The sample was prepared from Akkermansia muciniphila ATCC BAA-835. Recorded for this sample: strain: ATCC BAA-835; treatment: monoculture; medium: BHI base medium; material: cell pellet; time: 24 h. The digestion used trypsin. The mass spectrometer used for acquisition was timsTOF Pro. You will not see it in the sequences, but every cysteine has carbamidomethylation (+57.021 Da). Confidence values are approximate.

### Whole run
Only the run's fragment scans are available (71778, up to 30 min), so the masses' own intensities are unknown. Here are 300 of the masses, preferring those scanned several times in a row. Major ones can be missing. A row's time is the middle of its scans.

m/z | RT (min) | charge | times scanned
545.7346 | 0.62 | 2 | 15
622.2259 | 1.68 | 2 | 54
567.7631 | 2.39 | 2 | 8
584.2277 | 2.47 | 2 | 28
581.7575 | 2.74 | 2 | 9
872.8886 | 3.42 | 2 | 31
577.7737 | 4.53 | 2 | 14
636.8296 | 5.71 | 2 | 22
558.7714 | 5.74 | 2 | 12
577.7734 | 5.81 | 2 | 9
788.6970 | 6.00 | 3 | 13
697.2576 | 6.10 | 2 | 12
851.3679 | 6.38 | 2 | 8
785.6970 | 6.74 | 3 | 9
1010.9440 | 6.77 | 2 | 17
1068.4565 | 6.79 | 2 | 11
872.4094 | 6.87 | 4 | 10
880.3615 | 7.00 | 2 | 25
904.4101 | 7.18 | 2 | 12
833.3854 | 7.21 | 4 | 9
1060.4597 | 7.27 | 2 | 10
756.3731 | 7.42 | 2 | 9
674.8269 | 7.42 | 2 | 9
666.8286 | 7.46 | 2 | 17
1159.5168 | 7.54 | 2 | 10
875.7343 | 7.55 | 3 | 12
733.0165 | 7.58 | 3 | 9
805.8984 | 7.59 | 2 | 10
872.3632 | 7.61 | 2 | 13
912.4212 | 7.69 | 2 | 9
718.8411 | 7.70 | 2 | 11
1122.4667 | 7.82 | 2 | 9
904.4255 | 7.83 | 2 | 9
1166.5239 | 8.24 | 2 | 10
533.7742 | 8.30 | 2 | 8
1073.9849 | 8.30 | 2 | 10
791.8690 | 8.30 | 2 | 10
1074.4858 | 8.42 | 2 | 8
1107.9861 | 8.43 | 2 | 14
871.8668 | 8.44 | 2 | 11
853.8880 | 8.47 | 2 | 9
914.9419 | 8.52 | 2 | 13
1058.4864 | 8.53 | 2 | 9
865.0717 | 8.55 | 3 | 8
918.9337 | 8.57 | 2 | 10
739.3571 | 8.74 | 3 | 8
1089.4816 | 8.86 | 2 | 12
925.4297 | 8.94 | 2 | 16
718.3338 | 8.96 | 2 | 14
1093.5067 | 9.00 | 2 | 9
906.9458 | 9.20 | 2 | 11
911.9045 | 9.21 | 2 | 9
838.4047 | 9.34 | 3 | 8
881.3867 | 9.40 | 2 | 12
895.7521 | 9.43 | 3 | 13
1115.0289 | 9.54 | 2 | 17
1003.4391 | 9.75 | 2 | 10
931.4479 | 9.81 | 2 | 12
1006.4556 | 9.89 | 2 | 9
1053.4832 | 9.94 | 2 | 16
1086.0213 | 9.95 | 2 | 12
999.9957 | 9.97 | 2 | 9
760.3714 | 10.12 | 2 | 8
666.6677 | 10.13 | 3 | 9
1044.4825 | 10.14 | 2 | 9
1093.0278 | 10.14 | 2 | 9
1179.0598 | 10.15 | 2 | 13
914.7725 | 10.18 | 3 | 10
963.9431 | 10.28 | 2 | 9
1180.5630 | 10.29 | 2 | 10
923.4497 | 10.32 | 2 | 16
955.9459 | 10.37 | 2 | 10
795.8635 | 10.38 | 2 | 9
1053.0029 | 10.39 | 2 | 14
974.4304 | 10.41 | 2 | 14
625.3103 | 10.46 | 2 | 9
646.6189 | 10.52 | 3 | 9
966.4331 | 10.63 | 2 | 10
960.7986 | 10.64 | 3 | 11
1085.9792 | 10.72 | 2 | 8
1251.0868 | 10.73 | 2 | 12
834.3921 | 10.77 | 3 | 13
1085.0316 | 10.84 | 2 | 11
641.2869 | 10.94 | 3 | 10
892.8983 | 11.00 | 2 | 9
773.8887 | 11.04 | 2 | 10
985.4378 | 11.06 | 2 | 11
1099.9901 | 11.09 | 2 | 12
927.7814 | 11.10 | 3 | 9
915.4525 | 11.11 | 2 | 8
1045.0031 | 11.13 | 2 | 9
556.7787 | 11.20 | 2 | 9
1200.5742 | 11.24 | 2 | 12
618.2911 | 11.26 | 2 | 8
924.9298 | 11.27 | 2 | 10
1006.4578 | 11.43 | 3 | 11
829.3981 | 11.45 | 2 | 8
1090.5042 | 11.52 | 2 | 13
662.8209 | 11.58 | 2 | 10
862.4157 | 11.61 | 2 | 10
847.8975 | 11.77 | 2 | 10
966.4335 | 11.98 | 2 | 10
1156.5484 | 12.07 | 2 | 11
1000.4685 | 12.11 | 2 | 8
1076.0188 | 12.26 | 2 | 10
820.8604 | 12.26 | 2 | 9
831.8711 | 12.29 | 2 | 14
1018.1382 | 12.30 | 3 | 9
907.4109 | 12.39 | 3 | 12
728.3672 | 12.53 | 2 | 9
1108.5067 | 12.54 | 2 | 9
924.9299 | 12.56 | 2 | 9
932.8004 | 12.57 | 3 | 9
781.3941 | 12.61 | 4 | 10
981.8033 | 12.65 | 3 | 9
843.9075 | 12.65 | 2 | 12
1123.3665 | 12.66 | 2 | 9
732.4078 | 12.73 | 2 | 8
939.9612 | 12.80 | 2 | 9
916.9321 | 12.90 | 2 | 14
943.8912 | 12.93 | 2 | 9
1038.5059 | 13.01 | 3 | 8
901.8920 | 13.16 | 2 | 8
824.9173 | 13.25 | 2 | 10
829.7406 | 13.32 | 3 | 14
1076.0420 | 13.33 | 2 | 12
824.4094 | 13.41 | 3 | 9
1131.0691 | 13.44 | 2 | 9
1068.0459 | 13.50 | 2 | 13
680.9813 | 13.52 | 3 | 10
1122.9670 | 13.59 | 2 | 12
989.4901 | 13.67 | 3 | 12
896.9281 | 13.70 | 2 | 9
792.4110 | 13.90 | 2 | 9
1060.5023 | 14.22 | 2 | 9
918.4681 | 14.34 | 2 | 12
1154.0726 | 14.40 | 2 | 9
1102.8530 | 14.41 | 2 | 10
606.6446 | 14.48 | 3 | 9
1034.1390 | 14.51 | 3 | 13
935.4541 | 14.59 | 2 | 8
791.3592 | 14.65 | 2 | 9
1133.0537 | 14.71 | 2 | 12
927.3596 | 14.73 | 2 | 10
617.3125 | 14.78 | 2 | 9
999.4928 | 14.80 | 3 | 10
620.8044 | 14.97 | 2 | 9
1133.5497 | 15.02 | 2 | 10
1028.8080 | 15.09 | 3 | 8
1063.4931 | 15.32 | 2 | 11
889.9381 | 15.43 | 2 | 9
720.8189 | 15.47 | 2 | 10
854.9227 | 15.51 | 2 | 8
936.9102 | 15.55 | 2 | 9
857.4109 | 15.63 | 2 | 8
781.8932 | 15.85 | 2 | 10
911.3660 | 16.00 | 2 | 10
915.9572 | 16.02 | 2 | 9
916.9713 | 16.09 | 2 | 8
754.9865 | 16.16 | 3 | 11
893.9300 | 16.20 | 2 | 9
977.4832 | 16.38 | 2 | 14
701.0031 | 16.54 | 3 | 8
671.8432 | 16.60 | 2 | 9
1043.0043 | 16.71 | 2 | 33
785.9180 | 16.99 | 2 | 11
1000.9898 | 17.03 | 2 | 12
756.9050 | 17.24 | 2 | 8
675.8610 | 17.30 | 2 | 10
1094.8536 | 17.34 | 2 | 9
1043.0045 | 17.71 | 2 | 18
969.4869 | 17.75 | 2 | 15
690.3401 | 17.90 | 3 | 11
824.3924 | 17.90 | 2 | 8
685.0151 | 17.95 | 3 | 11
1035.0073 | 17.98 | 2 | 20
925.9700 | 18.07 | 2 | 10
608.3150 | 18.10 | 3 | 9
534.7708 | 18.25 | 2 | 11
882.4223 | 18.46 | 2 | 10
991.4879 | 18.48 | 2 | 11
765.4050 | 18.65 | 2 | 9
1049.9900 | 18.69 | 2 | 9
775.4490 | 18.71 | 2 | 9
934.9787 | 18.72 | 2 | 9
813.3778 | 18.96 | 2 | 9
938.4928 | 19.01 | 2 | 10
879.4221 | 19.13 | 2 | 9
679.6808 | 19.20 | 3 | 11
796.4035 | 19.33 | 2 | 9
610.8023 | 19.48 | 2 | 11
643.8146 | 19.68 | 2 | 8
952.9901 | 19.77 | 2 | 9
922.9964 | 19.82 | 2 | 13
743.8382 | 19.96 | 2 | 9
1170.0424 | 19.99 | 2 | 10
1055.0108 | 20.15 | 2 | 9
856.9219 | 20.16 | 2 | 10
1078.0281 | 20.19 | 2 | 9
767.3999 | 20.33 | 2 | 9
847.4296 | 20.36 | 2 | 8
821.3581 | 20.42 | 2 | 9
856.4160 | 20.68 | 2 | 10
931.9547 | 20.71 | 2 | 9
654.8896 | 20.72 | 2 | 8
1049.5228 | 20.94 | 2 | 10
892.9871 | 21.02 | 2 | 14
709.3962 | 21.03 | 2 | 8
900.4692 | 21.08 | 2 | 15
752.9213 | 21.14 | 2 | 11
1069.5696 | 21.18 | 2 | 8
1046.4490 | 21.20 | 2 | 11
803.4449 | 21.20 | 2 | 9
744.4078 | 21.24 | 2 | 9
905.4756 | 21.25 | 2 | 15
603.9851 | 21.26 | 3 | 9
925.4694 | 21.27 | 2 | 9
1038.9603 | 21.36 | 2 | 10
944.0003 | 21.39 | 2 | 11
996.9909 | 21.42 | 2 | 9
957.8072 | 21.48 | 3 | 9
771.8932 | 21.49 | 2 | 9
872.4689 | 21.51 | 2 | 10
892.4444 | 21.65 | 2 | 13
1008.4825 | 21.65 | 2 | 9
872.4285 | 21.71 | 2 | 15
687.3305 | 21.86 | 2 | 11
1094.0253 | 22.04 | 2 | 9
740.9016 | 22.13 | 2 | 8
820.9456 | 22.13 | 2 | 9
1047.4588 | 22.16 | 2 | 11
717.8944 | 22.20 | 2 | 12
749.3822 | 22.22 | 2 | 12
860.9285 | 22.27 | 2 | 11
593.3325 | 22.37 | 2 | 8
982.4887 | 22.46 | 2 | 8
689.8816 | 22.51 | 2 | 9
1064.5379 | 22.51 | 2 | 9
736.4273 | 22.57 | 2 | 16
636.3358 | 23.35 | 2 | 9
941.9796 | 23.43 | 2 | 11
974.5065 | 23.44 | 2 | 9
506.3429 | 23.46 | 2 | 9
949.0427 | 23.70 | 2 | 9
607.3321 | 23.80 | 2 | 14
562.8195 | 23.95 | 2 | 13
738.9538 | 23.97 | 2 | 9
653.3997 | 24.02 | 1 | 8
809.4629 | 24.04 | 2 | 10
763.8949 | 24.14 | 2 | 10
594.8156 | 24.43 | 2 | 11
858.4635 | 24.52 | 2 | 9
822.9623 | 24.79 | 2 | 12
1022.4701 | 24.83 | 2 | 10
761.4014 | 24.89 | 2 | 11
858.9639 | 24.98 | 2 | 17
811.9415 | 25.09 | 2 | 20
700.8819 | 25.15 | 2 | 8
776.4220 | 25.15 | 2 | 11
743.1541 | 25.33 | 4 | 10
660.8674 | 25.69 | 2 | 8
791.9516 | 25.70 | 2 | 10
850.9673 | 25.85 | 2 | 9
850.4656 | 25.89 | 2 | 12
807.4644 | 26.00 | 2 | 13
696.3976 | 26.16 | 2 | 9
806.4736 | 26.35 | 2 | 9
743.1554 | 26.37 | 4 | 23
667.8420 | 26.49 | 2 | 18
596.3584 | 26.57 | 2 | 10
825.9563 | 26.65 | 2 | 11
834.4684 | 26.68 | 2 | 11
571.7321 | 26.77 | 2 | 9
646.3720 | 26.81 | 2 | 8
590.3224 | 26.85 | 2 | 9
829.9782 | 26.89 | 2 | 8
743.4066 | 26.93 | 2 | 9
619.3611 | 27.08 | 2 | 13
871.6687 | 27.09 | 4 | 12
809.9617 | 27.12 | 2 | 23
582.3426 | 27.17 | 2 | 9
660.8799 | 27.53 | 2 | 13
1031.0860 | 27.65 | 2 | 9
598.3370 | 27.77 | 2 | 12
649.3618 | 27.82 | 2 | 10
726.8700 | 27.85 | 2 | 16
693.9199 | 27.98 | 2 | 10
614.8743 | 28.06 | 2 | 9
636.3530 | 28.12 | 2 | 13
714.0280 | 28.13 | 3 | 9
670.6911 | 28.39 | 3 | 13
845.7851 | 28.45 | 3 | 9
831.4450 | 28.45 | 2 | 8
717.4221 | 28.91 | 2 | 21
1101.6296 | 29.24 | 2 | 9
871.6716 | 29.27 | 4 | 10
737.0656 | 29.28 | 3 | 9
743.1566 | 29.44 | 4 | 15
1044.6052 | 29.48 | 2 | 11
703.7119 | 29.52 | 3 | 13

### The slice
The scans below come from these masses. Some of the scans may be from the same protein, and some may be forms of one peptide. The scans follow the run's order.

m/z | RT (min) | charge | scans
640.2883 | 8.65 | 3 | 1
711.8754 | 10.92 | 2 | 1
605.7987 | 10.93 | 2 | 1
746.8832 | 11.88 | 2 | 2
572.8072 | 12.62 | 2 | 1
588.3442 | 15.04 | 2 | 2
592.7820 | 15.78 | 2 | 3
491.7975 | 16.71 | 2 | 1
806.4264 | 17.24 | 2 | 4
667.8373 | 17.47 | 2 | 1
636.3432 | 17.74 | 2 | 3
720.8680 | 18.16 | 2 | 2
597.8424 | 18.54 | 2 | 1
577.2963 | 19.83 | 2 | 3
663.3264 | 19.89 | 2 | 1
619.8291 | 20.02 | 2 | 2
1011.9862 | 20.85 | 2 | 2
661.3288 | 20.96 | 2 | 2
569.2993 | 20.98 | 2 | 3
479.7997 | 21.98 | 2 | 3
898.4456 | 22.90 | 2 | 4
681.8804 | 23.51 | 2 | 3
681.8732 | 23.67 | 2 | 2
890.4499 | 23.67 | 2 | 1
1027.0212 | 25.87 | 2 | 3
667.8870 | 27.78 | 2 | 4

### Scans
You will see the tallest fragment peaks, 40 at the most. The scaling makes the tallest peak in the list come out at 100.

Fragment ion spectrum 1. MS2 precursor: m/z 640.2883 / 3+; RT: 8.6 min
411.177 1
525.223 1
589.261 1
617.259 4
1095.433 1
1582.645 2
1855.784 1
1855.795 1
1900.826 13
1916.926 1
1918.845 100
Peptide call: RYCHFGTGNYNETTAK
Match probability: 60%
Other contenders: none
Ions assigned:
- b6^2+, 411.177
- b4, 617.259
- b13-H2O, 1582.645
- prec, 1918.845

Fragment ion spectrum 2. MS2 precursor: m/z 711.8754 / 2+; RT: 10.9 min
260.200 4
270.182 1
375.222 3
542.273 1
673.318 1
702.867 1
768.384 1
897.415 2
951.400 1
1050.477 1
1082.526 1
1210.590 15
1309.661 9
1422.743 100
Peptide call: IVGAGKEETYDLK
Match probability: 99%
Other contenders: none
Ions assigned:
- y2, 260.200
- b3, 270.182
- y3, 375.222
- prec-H2O^2+, 702.867
- y6, 768.384
- y7, 897.415
- y9, 1082.526
- y11, 1210.590
- y12, 1309.661
- prec, 1422.743

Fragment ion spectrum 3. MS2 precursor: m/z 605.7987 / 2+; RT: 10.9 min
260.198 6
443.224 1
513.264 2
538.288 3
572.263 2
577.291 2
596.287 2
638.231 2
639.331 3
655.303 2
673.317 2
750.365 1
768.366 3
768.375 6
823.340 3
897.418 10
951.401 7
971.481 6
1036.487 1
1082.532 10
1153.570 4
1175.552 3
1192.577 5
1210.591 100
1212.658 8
Against scan 2, this peptide measures about 212.15 Da lighter. Recurring here: that scan's y2, y6, y7 and y9.
Peptide call: GAGKEETYDLK
Match probability: 99%
Other contenders: none
Ions assigned:
- y2, 260.198
- b5, 443.224
- y8^2+, 513.264
- y4, 538.288
- b6, 572.263
- y10^2+, 577.291
- y5, 639.331
- b7-H2O, 655.303
- b7, 673.317
- y6-H2O, 750.365
- y6, 768.375
- y7, 897.418
- b9, 951.401
- y9, 1082.532
- y10, 1153.570
- prec, 1210.591

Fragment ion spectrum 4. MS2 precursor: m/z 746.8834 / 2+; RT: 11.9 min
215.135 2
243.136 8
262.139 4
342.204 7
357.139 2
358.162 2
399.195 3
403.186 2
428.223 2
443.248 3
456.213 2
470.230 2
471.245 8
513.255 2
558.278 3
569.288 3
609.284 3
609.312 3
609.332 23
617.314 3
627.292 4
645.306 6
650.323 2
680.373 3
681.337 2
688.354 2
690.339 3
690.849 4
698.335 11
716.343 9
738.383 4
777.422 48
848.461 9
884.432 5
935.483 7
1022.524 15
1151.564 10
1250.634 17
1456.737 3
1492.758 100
Peptide call: LEVESSAPAPLHDK
Match probability: 99%
Other contenders: none
Ions assigned:
- a2, 215.135
- b2, 243.136
- y2, 262.139
- b3, 342.204
- internal EVE, 358.162
- y3, 399.195
- a4, 443.248
- b4, 471.245
- b5, 558.278
- y5, 609.332
- y12-NH3^2+, 617.314
- b6-H2O, 627.292
- b6, 645.306
- y6, 680.373
- y13-H2O^2+, 681.337
- y13^2+, 690.339
- b7-H2O, 698.335
- b7, 716.343
- y7, 777.422
- y8, 848.461
- b9, 884.432
- y9, 935.483
- y10, 1022.524
- y11, 1151.564
- y12, 1250.634
- prec, 1492.758

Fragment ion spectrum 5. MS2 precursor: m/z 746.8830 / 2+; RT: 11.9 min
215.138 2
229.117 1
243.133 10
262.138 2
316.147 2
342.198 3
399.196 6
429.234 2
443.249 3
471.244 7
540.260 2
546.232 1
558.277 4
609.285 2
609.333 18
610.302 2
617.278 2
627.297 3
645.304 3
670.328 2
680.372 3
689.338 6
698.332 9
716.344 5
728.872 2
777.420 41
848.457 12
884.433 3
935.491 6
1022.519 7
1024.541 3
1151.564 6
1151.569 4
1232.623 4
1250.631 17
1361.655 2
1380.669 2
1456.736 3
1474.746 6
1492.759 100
Same precursor as scan 4 and at about the same time. Shared peaks include scan 4's y5, y6, y7, y8, y9, y10, y11 and y12.
Peptide call: LEVESSAPAPLHDK
Match probability: 99%
Other contenders: none
Ions assigned:
- a2, 215.138
- internal EV, 229.117
- b2, 243.133
- y2, 262.138
- internal VES, 316.147
- b3, 342.198
- y3, 399.196
- a4, 443.249
- b4, 471.244
- b5-H2O, 540.260
- b5, 558.277
- y5, 609.333
- b6-H2O, 627.297
- b6, 645.304
- y6, 680.372
- b7-H2O, 698.332
- b7, 716.344
- y7, 777.420
- y8, 848.457
- b9, 884.433
- y9, 935.491
- y10, 1022.519
- y11, 1151.569
- y12-H2O, 1232.623
- y12, 1250.631
- y13-H2O, 1361.655
- prec, 1492.759

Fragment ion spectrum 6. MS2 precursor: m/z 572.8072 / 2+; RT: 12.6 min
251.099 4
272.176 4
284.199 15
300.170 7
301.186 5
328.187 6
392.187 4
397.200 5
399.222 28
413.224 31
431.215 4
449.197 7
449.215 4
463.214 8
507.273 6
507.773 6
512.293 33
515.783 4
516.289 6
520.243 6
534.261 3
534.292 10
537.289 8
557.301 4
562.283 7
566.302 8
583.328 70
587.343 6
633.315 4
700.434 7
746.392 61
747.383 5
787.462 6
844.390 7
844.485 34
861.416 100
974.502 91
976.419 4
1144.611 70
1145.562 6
Peptide call: AVLDYAVTHR
Match probability: 99%
Other contenders: none
Ions assigned:
- b3, 284.199
- internal VLD, 328.187
- b4, 399.222
- y3, 413.224
- y7^2+, 431.215
- internal LDYA, 463.214
- y4, 512.293
- a5, 534.292
- y9^2+, 537.289
- b5, 562.283
- y5-NH3, 566.302
- y5, 583.328
- b6, 633.315
- y6, 746.392
- y7-NH3, 844.390
- y7, 861.416
- y8, 974.502
- prec, 1144.611
Further peaks fit a co-eluting peptide: IWGSLSAKPGK, 2+, precursor 572.33. Ions: b2 300.170, y3 301.186, y7 700.434, y8 787.462, y9 844.485

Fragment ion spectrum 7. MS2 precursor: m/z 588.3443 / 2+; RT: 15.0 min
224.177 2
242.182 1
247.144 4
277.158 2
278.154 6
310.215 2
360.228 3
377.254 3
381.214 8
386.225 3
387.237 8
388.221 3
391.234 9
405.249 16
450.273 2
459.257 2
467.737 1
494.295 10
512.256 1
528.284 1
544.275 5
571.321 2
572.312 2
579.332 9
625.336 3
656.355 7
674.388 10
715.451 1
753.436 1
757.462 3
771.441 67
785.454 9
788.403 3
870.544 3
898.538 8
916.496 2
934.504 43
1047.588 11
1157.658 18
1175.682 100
Peptide call: KLYPSPVLMK
Match probability: 99%
Other contenders: none
Ions assigned:
- b2-H2O, 224.177
- y2, 278.154
- a3, 377.254
- internal PSPV, 381.214
- y7^2+, 386.225
- b3-H2O, 387.237
- b3-NH3, 388.221
- y3, 391.234
- b3, 405.249
- internal PSPVL, 494.295
- b5-H2O, 571.321
- b5-NH3, 572.312
- internal PSPVLM, 625.336
- y6, 674.388
- y7-H2O, 753.436
- a7, 757.462
- y7, 771.441
- b7, 785.454
- a8, 870.544
- b8, 898.538
- y8-H2O, 916.496
- y8, 934.504
- y9, 1047.588
- prec, 1175.682

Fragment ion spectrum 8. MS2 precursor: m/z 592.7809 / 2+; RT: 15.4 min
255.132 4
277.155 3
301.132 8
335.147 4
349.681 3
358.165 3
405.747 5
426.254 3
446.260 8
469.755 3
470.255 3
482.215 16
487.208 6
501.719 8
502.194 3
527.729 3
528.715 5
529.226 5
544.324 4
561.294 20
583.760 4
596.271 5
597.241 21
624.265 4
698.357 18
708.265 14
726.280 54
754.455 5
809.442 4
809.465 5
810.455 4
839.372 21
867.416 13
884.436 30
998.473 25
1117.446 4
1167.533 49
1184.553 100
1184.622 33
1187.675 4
Peptide call: WNWHDGLTR
Match probability: 98%
Other contenders: none
Ions assigned:
- b2, 301.132
- y6^2+, 349.681
- b3, 487.208
- y5, 561.294
- a4, 596.271
- b4, 624.265
- y6, 698.357
- y7-NH3, 867.416
- y7, 884.436
- y8, 998.473
- prec, 1184.553

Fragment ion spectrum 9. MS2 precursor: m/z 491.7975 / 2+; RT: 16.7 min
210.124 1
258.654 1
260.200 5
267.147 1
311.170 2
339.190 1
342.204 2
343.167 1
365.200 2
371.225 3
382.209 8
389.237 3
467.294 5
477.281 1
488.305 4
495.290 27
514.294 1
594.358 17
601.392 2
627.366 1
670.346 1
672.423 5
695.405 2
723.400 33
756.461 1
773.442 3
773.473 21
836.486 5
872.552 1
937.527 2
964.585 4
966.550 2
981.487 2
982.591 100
Peptide call: none found

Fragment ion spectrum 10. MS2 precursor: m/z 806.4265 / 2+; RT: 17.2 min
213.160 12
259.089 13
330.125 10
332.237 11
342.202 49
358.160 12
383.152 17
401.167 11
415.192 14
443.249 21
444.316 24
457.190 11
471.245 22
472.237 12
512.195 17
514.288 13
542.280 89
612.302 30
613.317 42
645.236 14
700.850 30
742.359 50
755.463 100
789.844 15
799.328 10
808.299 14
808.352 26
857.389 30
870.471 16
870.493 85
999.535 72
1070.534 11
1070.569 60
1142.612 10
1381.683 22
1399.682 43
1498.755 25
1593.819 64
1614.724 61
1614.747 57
Peptide call: LVEEAAEDPDVIAIK
Match probability: 99%
Other contenders: none
Ions assigned:
- b2, 213.160
- internal EE, 259.089
- b3, 342.202
- internal VEE, 358.160
- internal EEAA, 401.167
- a4, 443.249
- y4, 444.316
- b4, 471.245
- a5, 514.288
- b5, 542.280
- b6, 613.317
- b7, 742.359
- y7, 755.463
- b8, 857.389
- y8, 870.493
- y9, 999.535
- y10, 1070.569
- y13-H2O, 1381.683
- y13, 1399.682
- y14, 1498.755

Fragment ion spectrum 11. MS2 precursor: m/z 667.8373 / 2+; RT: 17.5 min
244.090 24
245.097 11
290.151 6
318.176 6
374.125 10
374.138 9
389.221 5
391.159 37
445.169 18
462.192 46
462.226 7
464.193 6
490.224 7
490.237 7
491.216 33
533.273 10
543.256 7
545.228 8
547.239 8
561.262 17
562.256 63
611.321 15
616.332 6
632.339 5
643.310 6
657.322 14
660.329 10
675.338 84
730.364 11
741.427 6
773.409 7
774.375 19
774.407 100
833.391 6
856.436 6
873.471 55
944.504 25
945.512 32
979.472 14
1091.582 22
Peptide call: NEFAVVLASDNR
Match probability: 99%
Other contenders: none
Ions assigned:
- b2, 244.090
- internal FAV, 318.176
- b3-NH3, 374.138
- b3, 391.159
- b4-NH3, 445.169
- b4, 462.192
- y4, 491.216
- b5-H2O, 543.256
- y5-NH3, 545.228
- b5, 561.262
- y5, 562.256
- b6-NH3, 643.310
- y6-H2O, 657.322
- b6, 660.329
- y6, 675.338
- b7, 773.409
- y7, 774.407
- y8-NH3, 856.436
- y8, 873.471
- y9, 944.504
- y10, 1091.582

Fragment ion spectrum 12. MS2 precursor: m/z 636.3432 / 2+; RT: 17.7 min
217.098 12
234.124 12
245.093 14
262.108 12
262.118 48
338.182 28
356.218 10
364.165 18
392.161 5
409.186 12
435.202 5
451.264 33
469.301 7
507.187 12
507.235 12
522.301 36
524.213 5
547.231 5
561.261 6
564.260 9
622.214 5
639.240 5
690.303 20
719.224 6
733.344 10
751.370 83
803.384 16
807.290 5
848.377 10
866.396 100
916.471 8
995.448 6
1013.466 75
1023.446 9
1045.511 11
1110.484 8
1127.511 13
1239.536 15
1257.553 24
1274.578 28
Peptide call: LIELIEGEAER
Match probability: 90%
Other contenders: none
Ions assigned:
- b3, 356.218
- b4, 469.301
- y5, 561.261
- y6, 690.303
- y7, 803.384
- y8, 916.471
- y9, 1045.511

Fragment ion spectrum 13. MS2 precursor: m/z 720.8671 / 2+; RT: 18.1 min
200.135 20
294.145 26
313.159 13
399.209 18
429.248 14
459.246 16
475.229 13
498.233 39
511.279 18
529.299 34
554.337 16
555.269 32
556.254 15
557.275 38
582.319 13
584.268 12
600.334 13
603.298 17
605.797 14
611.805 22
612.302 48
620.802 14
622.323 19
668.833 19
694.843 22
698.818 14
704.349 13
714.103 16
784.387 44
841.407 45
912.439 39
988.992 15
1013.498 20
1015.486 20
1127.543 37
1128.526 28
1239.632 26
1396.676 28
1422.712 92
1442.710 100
Peptide call: SLLNTAGPETFYK
Match probability: 99%
Other contenders: none
Ions assigned:
- b5-H2O, 511.279
- b5, 529.299
- y10-H2O^2+, 555.269
- b6-H2O, 582.319
- b6, 600.334
- y11-H2O^2+, 611.805
- y11-NH3^2+, 612.302
- y11^2+, 620.802
- y12-NH3^2+, 668.833
- y6, 784.387
- y7, 841.407
- y8, 912.439
- y9, 1013.498
- y10, 1127.543

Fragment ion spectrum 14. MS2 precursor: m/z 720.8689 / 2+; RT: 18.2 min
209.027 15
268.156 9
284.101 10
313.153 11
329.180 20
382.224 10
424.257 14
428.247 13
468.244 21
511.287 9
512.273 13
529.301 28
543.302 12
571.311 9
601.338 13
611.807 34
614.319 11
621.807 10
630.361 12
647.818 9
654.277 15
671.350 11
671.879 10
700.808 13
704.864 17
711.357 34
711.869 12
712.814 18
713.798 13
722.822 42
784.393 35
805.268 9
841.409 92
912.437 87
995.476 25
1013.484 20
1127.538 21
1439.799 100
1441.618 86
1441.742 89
Same precursor as scan 13 and at about the same time. Recurring here: that scan's b5, y6, y7, y8, y9 and y10.
Peptide call: SLLNTAGPETFYK
Match probability: 90%
Other contenders: none
Ions assigned:
- internal LNT, 329.180
- b4, 428.247
- b5-H2O, 511.287
- b5-NH3, 512.273
- b5, 529.301
- y11-H2O^2+, 611.807
- prec-H2O^2+, 711.869
- y6, 784.393
- y7, 841.409
- y8, 912.437
- y9-H2O, 995.476
- y9, 1013.484
- y10, 1127.538

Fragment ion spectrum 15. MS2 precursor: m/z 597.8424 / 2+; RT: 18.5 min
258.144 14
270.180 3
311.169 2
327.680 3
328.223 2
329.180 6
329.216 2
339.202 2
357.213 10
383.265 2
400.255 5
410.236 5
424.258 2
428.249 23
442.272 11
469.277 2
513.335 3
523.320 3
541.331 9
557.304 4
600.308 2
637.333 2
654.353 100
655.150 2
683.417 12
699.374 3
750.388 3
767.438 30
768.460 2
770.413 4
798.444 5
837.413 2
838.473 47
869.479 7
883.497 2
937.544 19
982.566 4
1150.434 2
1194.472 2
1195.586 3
Peptide call: ASVVALPDGLPR
Match probability: 60%
Other contenders: SAVVALPDGLPR, 30%
Different peptides fit this precursor.
Ions assigned (best match):
- b3, 258.144
- internal VVA, 270.180
- y6^2+, 327.680
- a4, 329.216
- b4-H2O, 339.202
- b4, 357.213
- internal VVAL, 383.265
- a5, 400.255
- b5-H2O, 410.236
- b5, 428.249
- y4, 442.272
- y9^2+, 469.277
- a6, 513.335
- b6-H2O, 523.320
- b6, 541.331
- y5, 557.304
- y6-NH3, 637.333
- y6, 654.353
- y7, 767.438
- y8, 838.473
- y9, 937.544

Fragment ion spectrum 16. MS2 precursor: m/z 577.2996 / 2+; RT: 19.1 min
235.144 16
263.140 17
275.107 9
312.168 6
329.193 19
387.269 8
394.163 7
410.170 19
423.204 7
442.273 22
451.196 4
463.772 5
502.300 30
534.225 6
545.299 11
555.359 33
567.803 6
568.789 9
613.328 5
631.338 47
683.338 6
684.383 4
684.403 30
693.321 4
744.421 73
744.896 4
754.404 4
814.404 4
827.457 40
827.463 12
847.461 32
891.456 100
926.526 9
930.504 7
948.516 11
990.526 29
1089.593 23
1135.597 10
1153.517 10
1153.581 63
Peptide call: YVM[+15.9949]LEDLVR
Match probability: 99%
Other contenders: none
Ions assigned:
- a2, 235.144
- b2, 263.140
- y3, 387.269
- b3, 410.170
- y4, 502.300
- prec-CH4SO^2+, 545.299
- prec-NH3^2+, 568.789
- y5-H2O, 613.328
- y5, 631.338
- y6, 744.421
- y7-CH4SO, 827.457
- y7, 891.456
- y8-CH4SO, 926.526
- y8, 990.526
- prec, 1153.581

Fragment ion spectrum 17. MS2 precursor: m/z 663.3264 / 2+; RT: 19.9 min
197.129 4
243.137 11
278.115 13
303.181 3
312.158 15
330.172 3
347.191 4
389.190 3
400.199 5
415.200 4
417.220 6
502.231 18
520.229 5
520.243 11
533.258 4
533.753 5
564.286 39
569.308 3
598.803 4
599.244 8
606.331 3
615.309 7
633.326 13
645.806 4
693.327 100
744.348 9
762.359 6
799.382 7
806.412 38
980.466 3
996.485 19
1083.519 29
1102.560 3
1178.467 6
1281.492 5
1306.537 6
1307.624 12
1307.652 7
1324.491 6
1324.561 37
Peptide call: ELSW[+3.9949]LEFNQR
Match probability: 90%
Other contenders: none
Ions assigned:
- b2, 243.137
- internal SW[+3.9949], 278.115
- y2, 303.181
- b3-H2O, 312.158
- b3, 330.172
- y3-NH3, 400.199
- y3, 417.220
- b4-H2O, 502.231
- b4, 520.243
- y8-H2O^2+, 533.258
- y8-NH3^2+, 533.753
- y4, 564.286
- y9^2+, 598.803
- b5-H2O, 615.309
- b5, 633.326
- y5, 693.327
- b6-H2O, 744.348
- b6, 762.359
- y6, 806.412
- y7, 996.485
- y8, 1083.519

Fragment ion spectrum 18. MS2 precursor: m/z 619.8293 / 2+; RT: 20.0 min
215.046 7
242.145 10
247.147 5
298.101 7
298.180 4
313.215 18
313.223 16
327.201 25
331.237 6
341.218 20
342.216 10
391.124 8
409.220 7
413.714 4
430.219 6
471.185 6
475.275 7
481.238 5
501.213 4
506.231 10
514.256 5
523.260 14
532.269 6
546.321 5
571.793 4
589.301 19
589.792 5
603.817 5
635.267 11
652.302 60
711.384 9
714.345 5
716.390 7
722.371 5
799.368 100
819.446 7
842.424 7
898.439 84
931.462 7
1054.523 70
Peptide call: AIGVVFENFSR
Match probability: 99%
Other contenders: none
Ions assigned:
- b3, 242.145
- a4, 313.223
- b4, 341.218
- y3, 409.220
- y4-NH3, 506.231
- y4, 523.260
- y5-NH3, 635.267
- y5, 652.302
- b7, 716.390
- y6, 799.368
- y7, 898.439
- y9, 1054.523

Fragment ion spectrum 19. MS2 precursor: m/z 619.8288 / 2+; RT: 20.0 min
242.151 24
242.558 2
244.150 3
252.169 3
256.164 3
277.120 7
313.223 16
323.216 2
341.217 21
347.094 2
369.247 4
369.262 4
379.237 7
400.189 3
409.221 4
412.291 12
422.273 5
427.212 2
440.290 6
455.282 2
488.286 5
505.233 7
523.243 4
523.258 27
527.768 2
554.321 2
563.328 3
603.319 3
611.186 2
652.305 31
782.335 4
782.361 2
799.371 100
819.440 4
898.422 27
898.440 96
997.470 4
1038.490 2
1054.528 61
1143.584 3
Same precursor as scan 18 and at about the same time. Recurring here: that scan's b3, b4, y3, y4, y5, y6, y7 and y9.
Peptide call: AIGVVFENFSR
Match probability: 99%
Other contenders: none
Ions assigned:
- b3, 242.151
- internal GVV, 256.164
- internal FE, 277.120
- a4, 313.223
- b4, 341.217
- internal IGVV, 369.247
- y6^2+, 400.189
- y3, 409.221
- a5, 412.291
- b5-H2O, 422.273
- b5, 440.290
- y4, 523.258
- y9^2+, 527.768
- y5, 652.305
- y6, 799.371
- y7, 898.440
- y9, 1054.528

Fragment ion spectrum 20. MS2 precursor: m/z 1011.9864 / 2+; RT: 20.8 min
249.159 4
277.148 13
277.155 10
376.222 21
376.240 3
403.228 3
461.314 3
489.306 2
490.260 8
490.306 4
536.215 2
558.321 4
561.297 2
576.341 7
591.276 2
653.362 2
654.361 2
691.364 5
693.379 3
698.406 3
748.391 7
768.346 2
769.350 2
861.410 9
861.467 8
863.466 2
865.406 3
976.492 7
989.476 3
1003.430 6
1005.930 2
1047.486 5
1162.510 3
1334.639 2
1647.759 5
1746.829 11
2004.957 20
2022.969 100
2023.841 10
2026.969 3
Peptide call: IYVLSDGIDGENWASVER
Match probability: 99%
Other contenders: none
Ions assigned:
- a2, 249.159
- b2, 277.155
- b3, 376.222
- y3, 403.228
- a4, 461.314
- b4, 489.306
- y4, 490.260
- b5-H2O, 558.321
- y5, 561.297
- b5, 576.341
- b6, 691.364
- b7, 748.391
- y7, 861.410
- b8, 861.467
- y16-NH3^2+, 865.406
- b9, 976.492
- y9, 1047.486
- y10, 1162.510
- y15, 1647.759
- y16, 1746.829
- prec, 2022.969

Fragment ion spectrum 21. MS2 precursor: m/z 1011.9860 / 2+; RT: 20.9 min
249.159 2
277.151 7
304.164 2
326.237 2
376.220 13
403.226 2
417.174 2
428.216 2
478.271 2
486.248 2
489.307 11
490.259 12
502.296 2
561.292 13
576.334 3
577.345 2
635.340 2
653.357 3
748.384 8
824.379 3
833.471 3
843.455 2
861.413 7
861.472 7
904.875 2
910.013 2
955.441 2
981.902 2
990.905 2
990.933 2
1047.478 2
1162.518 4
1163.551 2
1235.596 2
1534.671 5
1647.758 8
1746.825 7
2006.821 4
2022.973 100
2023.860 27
Same precursor as scan 20 and at about the same time. Shared peaks include scan 20's y3, y4, y5, y7, y9, y10, y15 and y16.
Peptide call: IYVLSDGIDGENWASVER
Match probability: 99%
Other contenders: none
Ions assigned:
- a2, 249.159
- b2, 277.151
- y2, 304.164
- b3, 376.220
- y3, 403.226
- b4, 489.307
- y4, 490.259
- y5, 561.292
- b5, 576.334
- b7, 748.384
- y15^2+, 824.379
- a8, 833.471
- b8-H2O, 843.455
- y7, 861.413
- b8, 861.472
- y17^2+, 955.441
- y9, 1047.478
- y10, 1162.518
- y14, 1534.671
- y15, 1647.758
- y16, 1746.825
- prec, 2022.973

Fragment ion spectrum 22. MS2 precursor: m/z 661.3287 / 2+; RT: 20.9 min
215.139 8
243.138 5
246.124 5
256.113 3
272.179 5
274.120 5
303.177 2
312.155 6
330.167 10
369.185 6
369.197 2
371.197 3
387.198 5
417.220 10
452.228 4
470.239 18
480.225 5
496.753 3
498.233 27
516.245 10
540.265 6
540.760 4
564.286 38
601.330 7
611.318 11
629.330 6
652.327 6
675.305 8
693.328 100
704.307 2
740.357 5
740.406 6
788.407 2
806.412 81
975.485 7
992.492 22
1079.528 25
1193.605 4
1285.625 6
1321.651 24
Against scan 17, the neutral mass is about 4.00 Da lighter. The peaks in common include that scan's b2, b3, y2, y3, y4, y5 and y6. Moved by the same mass: scan 17's b4 to 516.245, b5 to 629.330, y7 to 992.492, y8 to 1079.528.
Peptide call: ELSWLEFNQR
Match probability: 99%
Other contenders: none
Ions assigned:
- a2, 215.139
- b2, 243.138
- internal SW-CO, 246.124
- internal SW, 274.120
- y2, 303.177
- b3-H2O, 312.155
- b3, 330.167
- y3, 417.220
- y7^2+, 496.753
- b4-H2O, 498.233
- b4, 516.245
- y8^2+, 540.265
- y4, 564.286
- a5, 601.330
- b5-H2O, 611.318
- b5, 629.330
- prec-H2O^2+, 652.327
- y5, 693.328
- b6-H2O, 740.357
- y6-H2O, 788.407
- y6, 806.412
- y7, 992.492
- y8, 1079.528
- prec, 1321.651

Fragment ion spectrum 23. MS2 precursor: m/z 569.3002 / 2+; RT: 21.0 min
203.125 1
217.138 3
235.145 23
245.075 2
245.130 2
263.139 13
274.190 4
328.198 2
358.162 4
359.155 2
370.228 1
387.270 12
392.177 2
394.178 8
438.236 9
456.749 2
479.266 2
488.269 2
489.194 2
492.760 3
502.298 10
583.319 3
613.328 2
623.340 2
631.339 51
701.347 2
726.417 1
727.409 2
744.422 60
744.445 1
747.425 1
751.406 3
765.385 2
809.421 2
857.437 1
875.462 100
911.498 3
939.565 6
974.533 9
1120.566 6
Compared with scan 16, the neutral mass is about 16.00 Da lighter. Shared peaks include that scan's b2, y3, y4, y5 and y6. Shifted by that mass: scan 16's b3 to 394.178, y7 to 875.462, y8 to 974.533.
Peptide call: YVMLEDLVR
Match probability: 99%
Other contenders: none
Ions assigned:
- a2, 235.145
- internal ED, 245.075
- b2-H2O, 245.130
- b2, 263.139
- y2, 274.190
- internal LED, 358.162
- y3, 387.270
- b3, 394.178
- y7^2+, 438.236
- y4, 502.298
- y5-H2O, 613.328
- y5, 631.339
- y6-H2O, 726.417
- y6, 744.422
- y7, 875.462
- y8, 974.533

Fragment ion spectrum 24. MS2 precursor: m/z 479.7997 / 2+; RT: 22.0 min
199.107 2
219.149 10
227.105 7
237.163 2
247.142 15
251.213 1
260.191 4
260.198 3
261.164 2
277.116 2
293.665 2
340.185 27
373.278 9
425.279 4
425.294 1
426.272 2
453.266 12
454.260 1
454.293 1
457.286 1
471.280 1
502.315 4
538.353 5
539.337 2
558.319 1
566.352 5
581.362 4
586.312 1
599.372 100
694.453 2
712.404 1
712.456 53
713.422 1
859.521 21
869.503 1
Peptide call: VFIPELLK
Match probability: 95%
Other contenders: none
Ions assigned:
- a2, 219.149
- b2, 247.142
- y2, 260.198
- internal IPE, 340.185
- y3, 373.278
- internal IPEL, 453.266
- prec-NH3^2+, 471.280
- y4, 502.315
- y5-H2O, 581.362
- b5, 586.312
- y5, 599.372
- y6-H2O, 694.453
- y6, 712.456
- y7, 859.521

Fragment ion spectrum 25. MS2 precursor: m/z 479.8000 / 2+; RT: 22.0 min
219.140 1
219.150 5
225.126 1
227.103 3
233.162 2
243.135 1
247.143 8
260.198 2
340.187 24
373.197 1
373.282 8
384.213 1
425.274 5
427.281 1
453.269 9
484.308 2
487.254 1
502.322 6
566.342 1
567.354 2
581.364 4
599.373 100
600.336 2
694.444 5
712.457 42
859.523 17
Same precursor as scan 24 and at about the same time. Shared peaks include scan 24's b2, y2, y3, y4, y5, y6 and y7.
Peptide call: VFIPELLK
Match probability: 95%
Other contenders: none
Ions assigned:
- a2, 219.150
- internal PE, 227.103
- internal EL, 243.135
- b2, 247.143
- y2, 260.198
- internal IPE, 340.187
- y3, 373.282
- internal IPEL, 453.269
- y4-H2O, 484.308
- internal FIPE, 487.254
- y4, 502.322
- y5-H2O, 581.364
- y5, 599.373
- y6-H2O, 694.444
- y6, 712.457
- y7, 859.523

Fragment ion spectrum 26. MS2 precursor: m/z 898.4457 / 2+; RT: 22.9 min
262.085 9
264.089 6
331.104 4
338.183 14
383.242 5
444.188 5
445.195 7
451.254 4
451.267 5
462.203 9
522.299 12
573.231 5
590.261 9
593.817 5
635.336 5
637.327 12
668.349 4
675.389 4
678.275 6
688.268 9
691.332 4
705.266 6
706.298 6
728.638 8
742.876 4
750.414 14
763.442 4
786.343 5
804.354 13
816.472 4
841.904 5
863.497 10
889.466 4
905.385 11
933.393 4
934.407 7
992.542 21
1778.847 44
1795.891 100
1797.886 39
Peptide call: M[+15.9949]NSLQDVEIIDALYR
Match probability: 99%
Other contenders: none
Ions assigned:
- b2, 262.085
- b3-H2O, 331.104
- y2, 338.183
- b4-H2O, 444.188
- y3, 451.267
- b4, 462.203
- y4, 522.299
- b5-NH3, 573.231
- b5, 590.261
- y5, 637.327
- b6-NH3, 688.268
- y6, 750.414
- b7-H2O, 786.343
- b7, 804.354
- y7, 863.497
- b8, 933.393
- y8, 992.542
- prec, 1795.891

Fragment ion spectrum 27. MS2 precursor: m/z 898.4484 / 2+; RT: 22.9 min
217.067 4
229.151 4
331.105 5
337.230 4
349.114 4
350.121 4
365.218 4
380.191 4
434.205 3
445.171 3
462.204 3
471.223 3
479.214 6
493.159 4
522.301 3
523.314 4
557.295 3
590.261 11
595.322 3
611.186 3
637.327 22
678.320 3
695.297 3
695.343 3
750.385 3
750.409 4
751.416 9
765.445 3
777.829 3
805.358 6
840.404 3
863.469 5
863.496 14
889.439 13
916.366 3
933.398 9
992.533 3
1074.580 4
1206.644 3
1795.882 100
Same precursor as scan 26 and at about the same time. The peaks in common include that scan's b4, b5, b8, y4, y5, y6, y7 and y8.
Peptide call: M[+15.9949]NSLQDVEIIDALYR
Match probability: 99%
Other contenders: none
Ions assigned:
- b3-H2O, 331.105
- b3, 349.114
- a4, 434.205
- b4-NH3, 445.171
- b4, 462.204
- y4, 522.301
- b5, 590.261
- y5, 637.327
- y6, 750.409
- y7, 863.496
- prec-H2O^2+, 889.439
- b8-NH3, 916.366
- b8, 933.398
- y8, 992.533
- y9-NH3, 1074.580
- y10, 1206.644
- prec, 1795.882

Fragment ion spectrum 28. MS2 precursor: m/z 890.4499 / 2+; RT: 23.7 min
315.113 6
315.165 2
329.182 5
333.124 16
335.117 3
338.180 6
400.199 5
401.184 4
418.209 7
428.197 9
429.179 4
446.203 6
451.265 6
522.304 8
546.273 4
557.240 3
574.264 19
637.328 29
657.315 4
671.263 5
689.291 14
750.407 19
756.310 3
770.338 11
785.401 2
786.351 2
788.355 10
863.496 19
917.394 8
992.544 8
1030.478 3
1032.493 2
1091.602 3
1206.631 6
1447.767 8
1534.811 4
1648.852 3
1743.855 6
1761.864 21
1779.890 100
Relative to scan 26, the neutral mass is about 15.99 Da lighter. Shared peaks include scan 26's y2, y3, y4, y5, y6, y7 and y8. Shifted by that mass: that scan's b4 to 446.203, b5 to 574.264, b7 to 788.355, b8 to 917.394.
Peptide call: MNSLQDVEIIDALYR
Match probability: 99%
Other contenders: none
Ions assigned:
- b3-H2O, 315.113
- internal NSL, 315.165
- internal SLQ, 329.182
- b3, 333.124
- y2, 338.180
- a4, 418.209
- b4-H2O, 428.197
- b4-NH3, 429.179
- b4, 446.203
- y3, 451.265
- y4, 522.304
- b5-NH3, 557.240
- b5, 574.264
- y5, 637.328
- b6, 689.291
- y6, 750.407
- b7-H2O, 770.338
- b7, 788.355
- y7, 863.496
- b8, 917.394
- y8, 992.544
- b9, 1030.478
- y9, 1091.602
- y10, 1206.631
- y12, 1447.767
- y13, 1534.811
- y14, 1648.852
- prec, 1779.890

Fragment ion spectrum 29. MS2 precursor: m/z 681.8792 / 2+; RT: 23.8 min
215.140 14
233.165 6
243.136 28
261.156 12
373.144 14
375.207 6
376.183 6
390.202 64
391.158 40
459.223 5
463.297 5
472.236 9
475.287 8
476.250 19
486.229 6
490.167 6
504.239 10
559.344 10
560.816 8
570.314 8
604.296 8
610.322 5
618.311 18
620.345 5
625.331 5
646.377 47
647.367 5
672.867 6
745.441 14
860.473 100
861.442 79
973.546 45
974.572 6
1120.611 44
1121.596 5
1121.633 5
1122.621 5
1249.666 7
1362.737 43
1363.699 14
Peptide call: LEFIDVSGILEK
Match probability: 99%
Other contenders: none
Ions assigned:
- a2, 215.140
- b2, 243.136
- b3, 390.202
- y5, 559.344
- y10^2+, 560.816
- b5, 618.311
- y11^2+, 625.331
- y6, 646.377
- prec-H2O^2+, 672.867
- y7, 745.441
- y8, 860.473
- b8, 861.442
- y9, 973.546
- y10, 1120.611
- y11, 1249.666

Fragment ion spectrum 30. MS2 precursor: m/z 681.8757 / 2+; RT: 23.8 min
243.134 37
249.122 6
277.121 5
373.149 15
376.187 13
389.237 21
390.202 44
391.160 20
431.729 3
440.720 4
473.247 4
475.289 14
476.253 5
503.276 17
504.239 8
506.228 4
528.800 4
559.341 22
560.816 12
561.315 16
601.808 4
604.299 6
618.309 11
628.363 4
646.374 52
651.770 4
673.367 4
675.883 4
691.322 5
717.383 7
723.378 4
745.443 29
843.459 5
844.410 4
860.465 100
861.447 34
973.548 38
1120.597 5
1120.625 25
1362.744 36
Same precursor as scan 29 and at about the same time. Shared peaks include scan 29's b8, y5, y6, y7, y8, y9, y10 and y10^2+.
Peptide call: LEFIDVSGILEK
Match probability: 99%
Other contenders: none
Ions assigned:
- b2, 243.134
- internal FID, 376.187
- y3, 389.237
- b3, 390.202
- y5, 559.341
- y10^2+, 560.816
- y10^2+ iso1, 561.315
- b5, 618.309
- y6-H2O, 628.363
- y6, 646.374
- prec-NH3^2+, 673.367
- b6, 717.383
- y7, 745.443
- y8-NH3, 843.459
- y8, 860.465
- b8, 861.447
- y9, 973.548
- y10, 1120.625
- prec, 1362.744

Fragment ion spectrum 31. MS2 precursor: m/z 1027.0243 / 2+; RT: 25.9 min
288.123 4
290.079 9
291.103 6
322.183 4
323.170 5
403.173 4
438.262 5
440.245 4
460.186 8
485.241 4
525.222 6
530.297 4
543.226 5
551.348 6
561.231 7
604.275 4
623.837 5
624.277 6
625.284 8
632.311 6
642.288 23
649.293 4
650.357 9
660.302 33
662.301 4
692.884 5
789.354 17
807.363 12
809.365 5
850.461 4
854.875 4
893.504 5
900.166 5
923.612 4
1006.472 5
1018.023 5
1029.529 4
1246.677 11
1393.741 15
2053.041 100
Peptide call: ECIGTVFPGETVLSAAVFR
Match probability: 90%
Other contenders: none
Ions assigned:
- b2, 290.079
- y2, 322.183
- b4, 460.186
- b5-H2O, 543.226
- b5, 561.231
- y12^2+, 623.837
- b6-H2O, 642.288
- y6, 650.357
- b6, 660.302
- b7-H2O, 789.354
- b7, 807.363
- prec-H2O^2+, 1018.023
- y12, 1246.677
- y13, 1393.741
- prec, 2053.041

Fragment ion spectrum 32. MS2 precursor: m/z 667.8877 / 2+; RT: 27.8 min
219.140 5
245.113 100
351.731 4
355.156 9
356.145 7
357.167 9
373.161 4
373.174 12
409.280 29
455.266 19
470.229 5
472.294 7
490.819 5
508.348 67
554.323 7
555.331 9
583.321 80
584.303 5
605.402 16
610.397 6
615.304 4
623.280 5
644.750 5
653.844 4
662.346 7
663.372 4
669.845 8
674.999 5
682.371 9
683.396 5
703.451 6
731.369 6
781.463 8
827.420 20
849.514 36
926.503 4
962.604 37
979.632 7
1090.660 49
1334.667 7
Peptide call: SGVQ[+0.9840]VVYGVKGLK
Match probability: 40%
Other contenders: none
Ions assigned:
- b4-H2O, 355.156
- b4-NH3, 356.145
- b4, 373.174
- y9, 962.604

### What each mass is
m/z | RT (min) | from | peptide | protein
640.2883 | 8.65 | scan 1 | RYCHFGTGNYNETTAK (uncertain) | ppk, if the peptide is right
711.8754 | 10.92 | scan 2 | IVGAGKEETYDLK | ppk
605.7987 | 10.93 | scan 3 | GAGKEETYDLK | ppk
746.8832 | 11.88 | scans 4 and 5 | LEVESSAPAPLHDK | ppk
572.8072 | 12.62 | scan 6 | AVLDYAVTHR | Glycosyl transferase family 8 (B2UQ54)
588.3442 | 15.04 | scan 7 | KLYPSPVLMK | ppk
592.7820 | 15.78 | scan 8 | WNWHDGLTR | Glycosyl transferase family 8 (B2UQ54)
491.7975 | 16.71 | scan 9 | unassigned | -
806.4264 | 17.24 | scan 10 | LVEEAAEDPDVIAIK | ppk
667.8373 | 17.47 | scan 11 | NEFAVVLASDNR | Glycosyl transferase family 8 (B2UQ54)
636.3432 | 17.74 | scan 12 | LIELIEGEAER | ppk
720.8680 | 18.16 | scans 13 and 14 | SLLNTAGPETFYK | Glycosyl transferase family 8 (B2UQ54)
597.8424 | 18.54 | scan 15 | ASVVALPDGLPR (uncertain) | -
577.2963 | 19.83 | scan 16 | YVM[+15.9949]LEDLVR | ppk
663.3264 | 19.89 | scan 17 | ELSW[+3.9949]LEFNQR | ppk
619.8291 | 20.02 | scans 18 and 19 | AIGVVFENFSR | Glycosyl transferase family 8 (B2UQ54)
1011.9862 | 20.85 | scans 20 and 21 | IYVLSDGIDGENWASVER | Glycosyl transferase family 8 (B2UQ54)
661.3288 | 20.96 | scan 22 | ELSWLEFNQR | ppk
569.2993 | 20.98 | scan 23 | YVMLEDLVR | ppk
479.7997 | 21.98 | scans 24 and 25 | VFIPELLK | Glycosyl transferase family 8 (B2UQ54)
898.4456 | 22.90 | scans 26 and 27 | M[+15.9949]NSLQDVEIIDALYR | ppk
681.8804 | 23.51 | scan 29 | LEFIDVSGILEK | Glycosyl transferase family 8 (B2UQ54)
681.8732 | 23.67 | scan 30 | LEFIDVSGILEK | Glycosyl transferase family 8 (B2UQ54)
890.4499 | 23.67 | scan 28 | MNSLQDVEIIDALYR | ppk
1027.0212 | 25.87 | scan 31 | ECIGTVFPGETVLSAAVFR | ppk
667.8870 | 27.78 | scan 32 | SGVQ[+0.9840]VVYGVKGLK (only a guess) | ppk, if the peptide is right

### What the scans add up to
- Scans 2, 3, 4, 5, 7, 10, 12, 16, 17, 22, 23, 26, 27, 28 and 31: 10 peptides of Polyphosphate kinase (ppk, B2UQN5). These scans cover residues 9-18, 193-220, 256-269, 273-285, 348-362, 494-503, 506-516 and 529-543 of its 695 residues. Scans 1 and 32 may belong here too.
- Scans 6, 8, 11, 13, 14, 18, 19, 20, 21, 24, 25, 29 and 30: 8 peptides of Glycosyl transferase family 8 (Amuc_0753, B2UQ54). These scans cover residues 8-19, 30-60, 69-80, 97-104, 135-145, 184-193 and 219-227 of its 328 residues.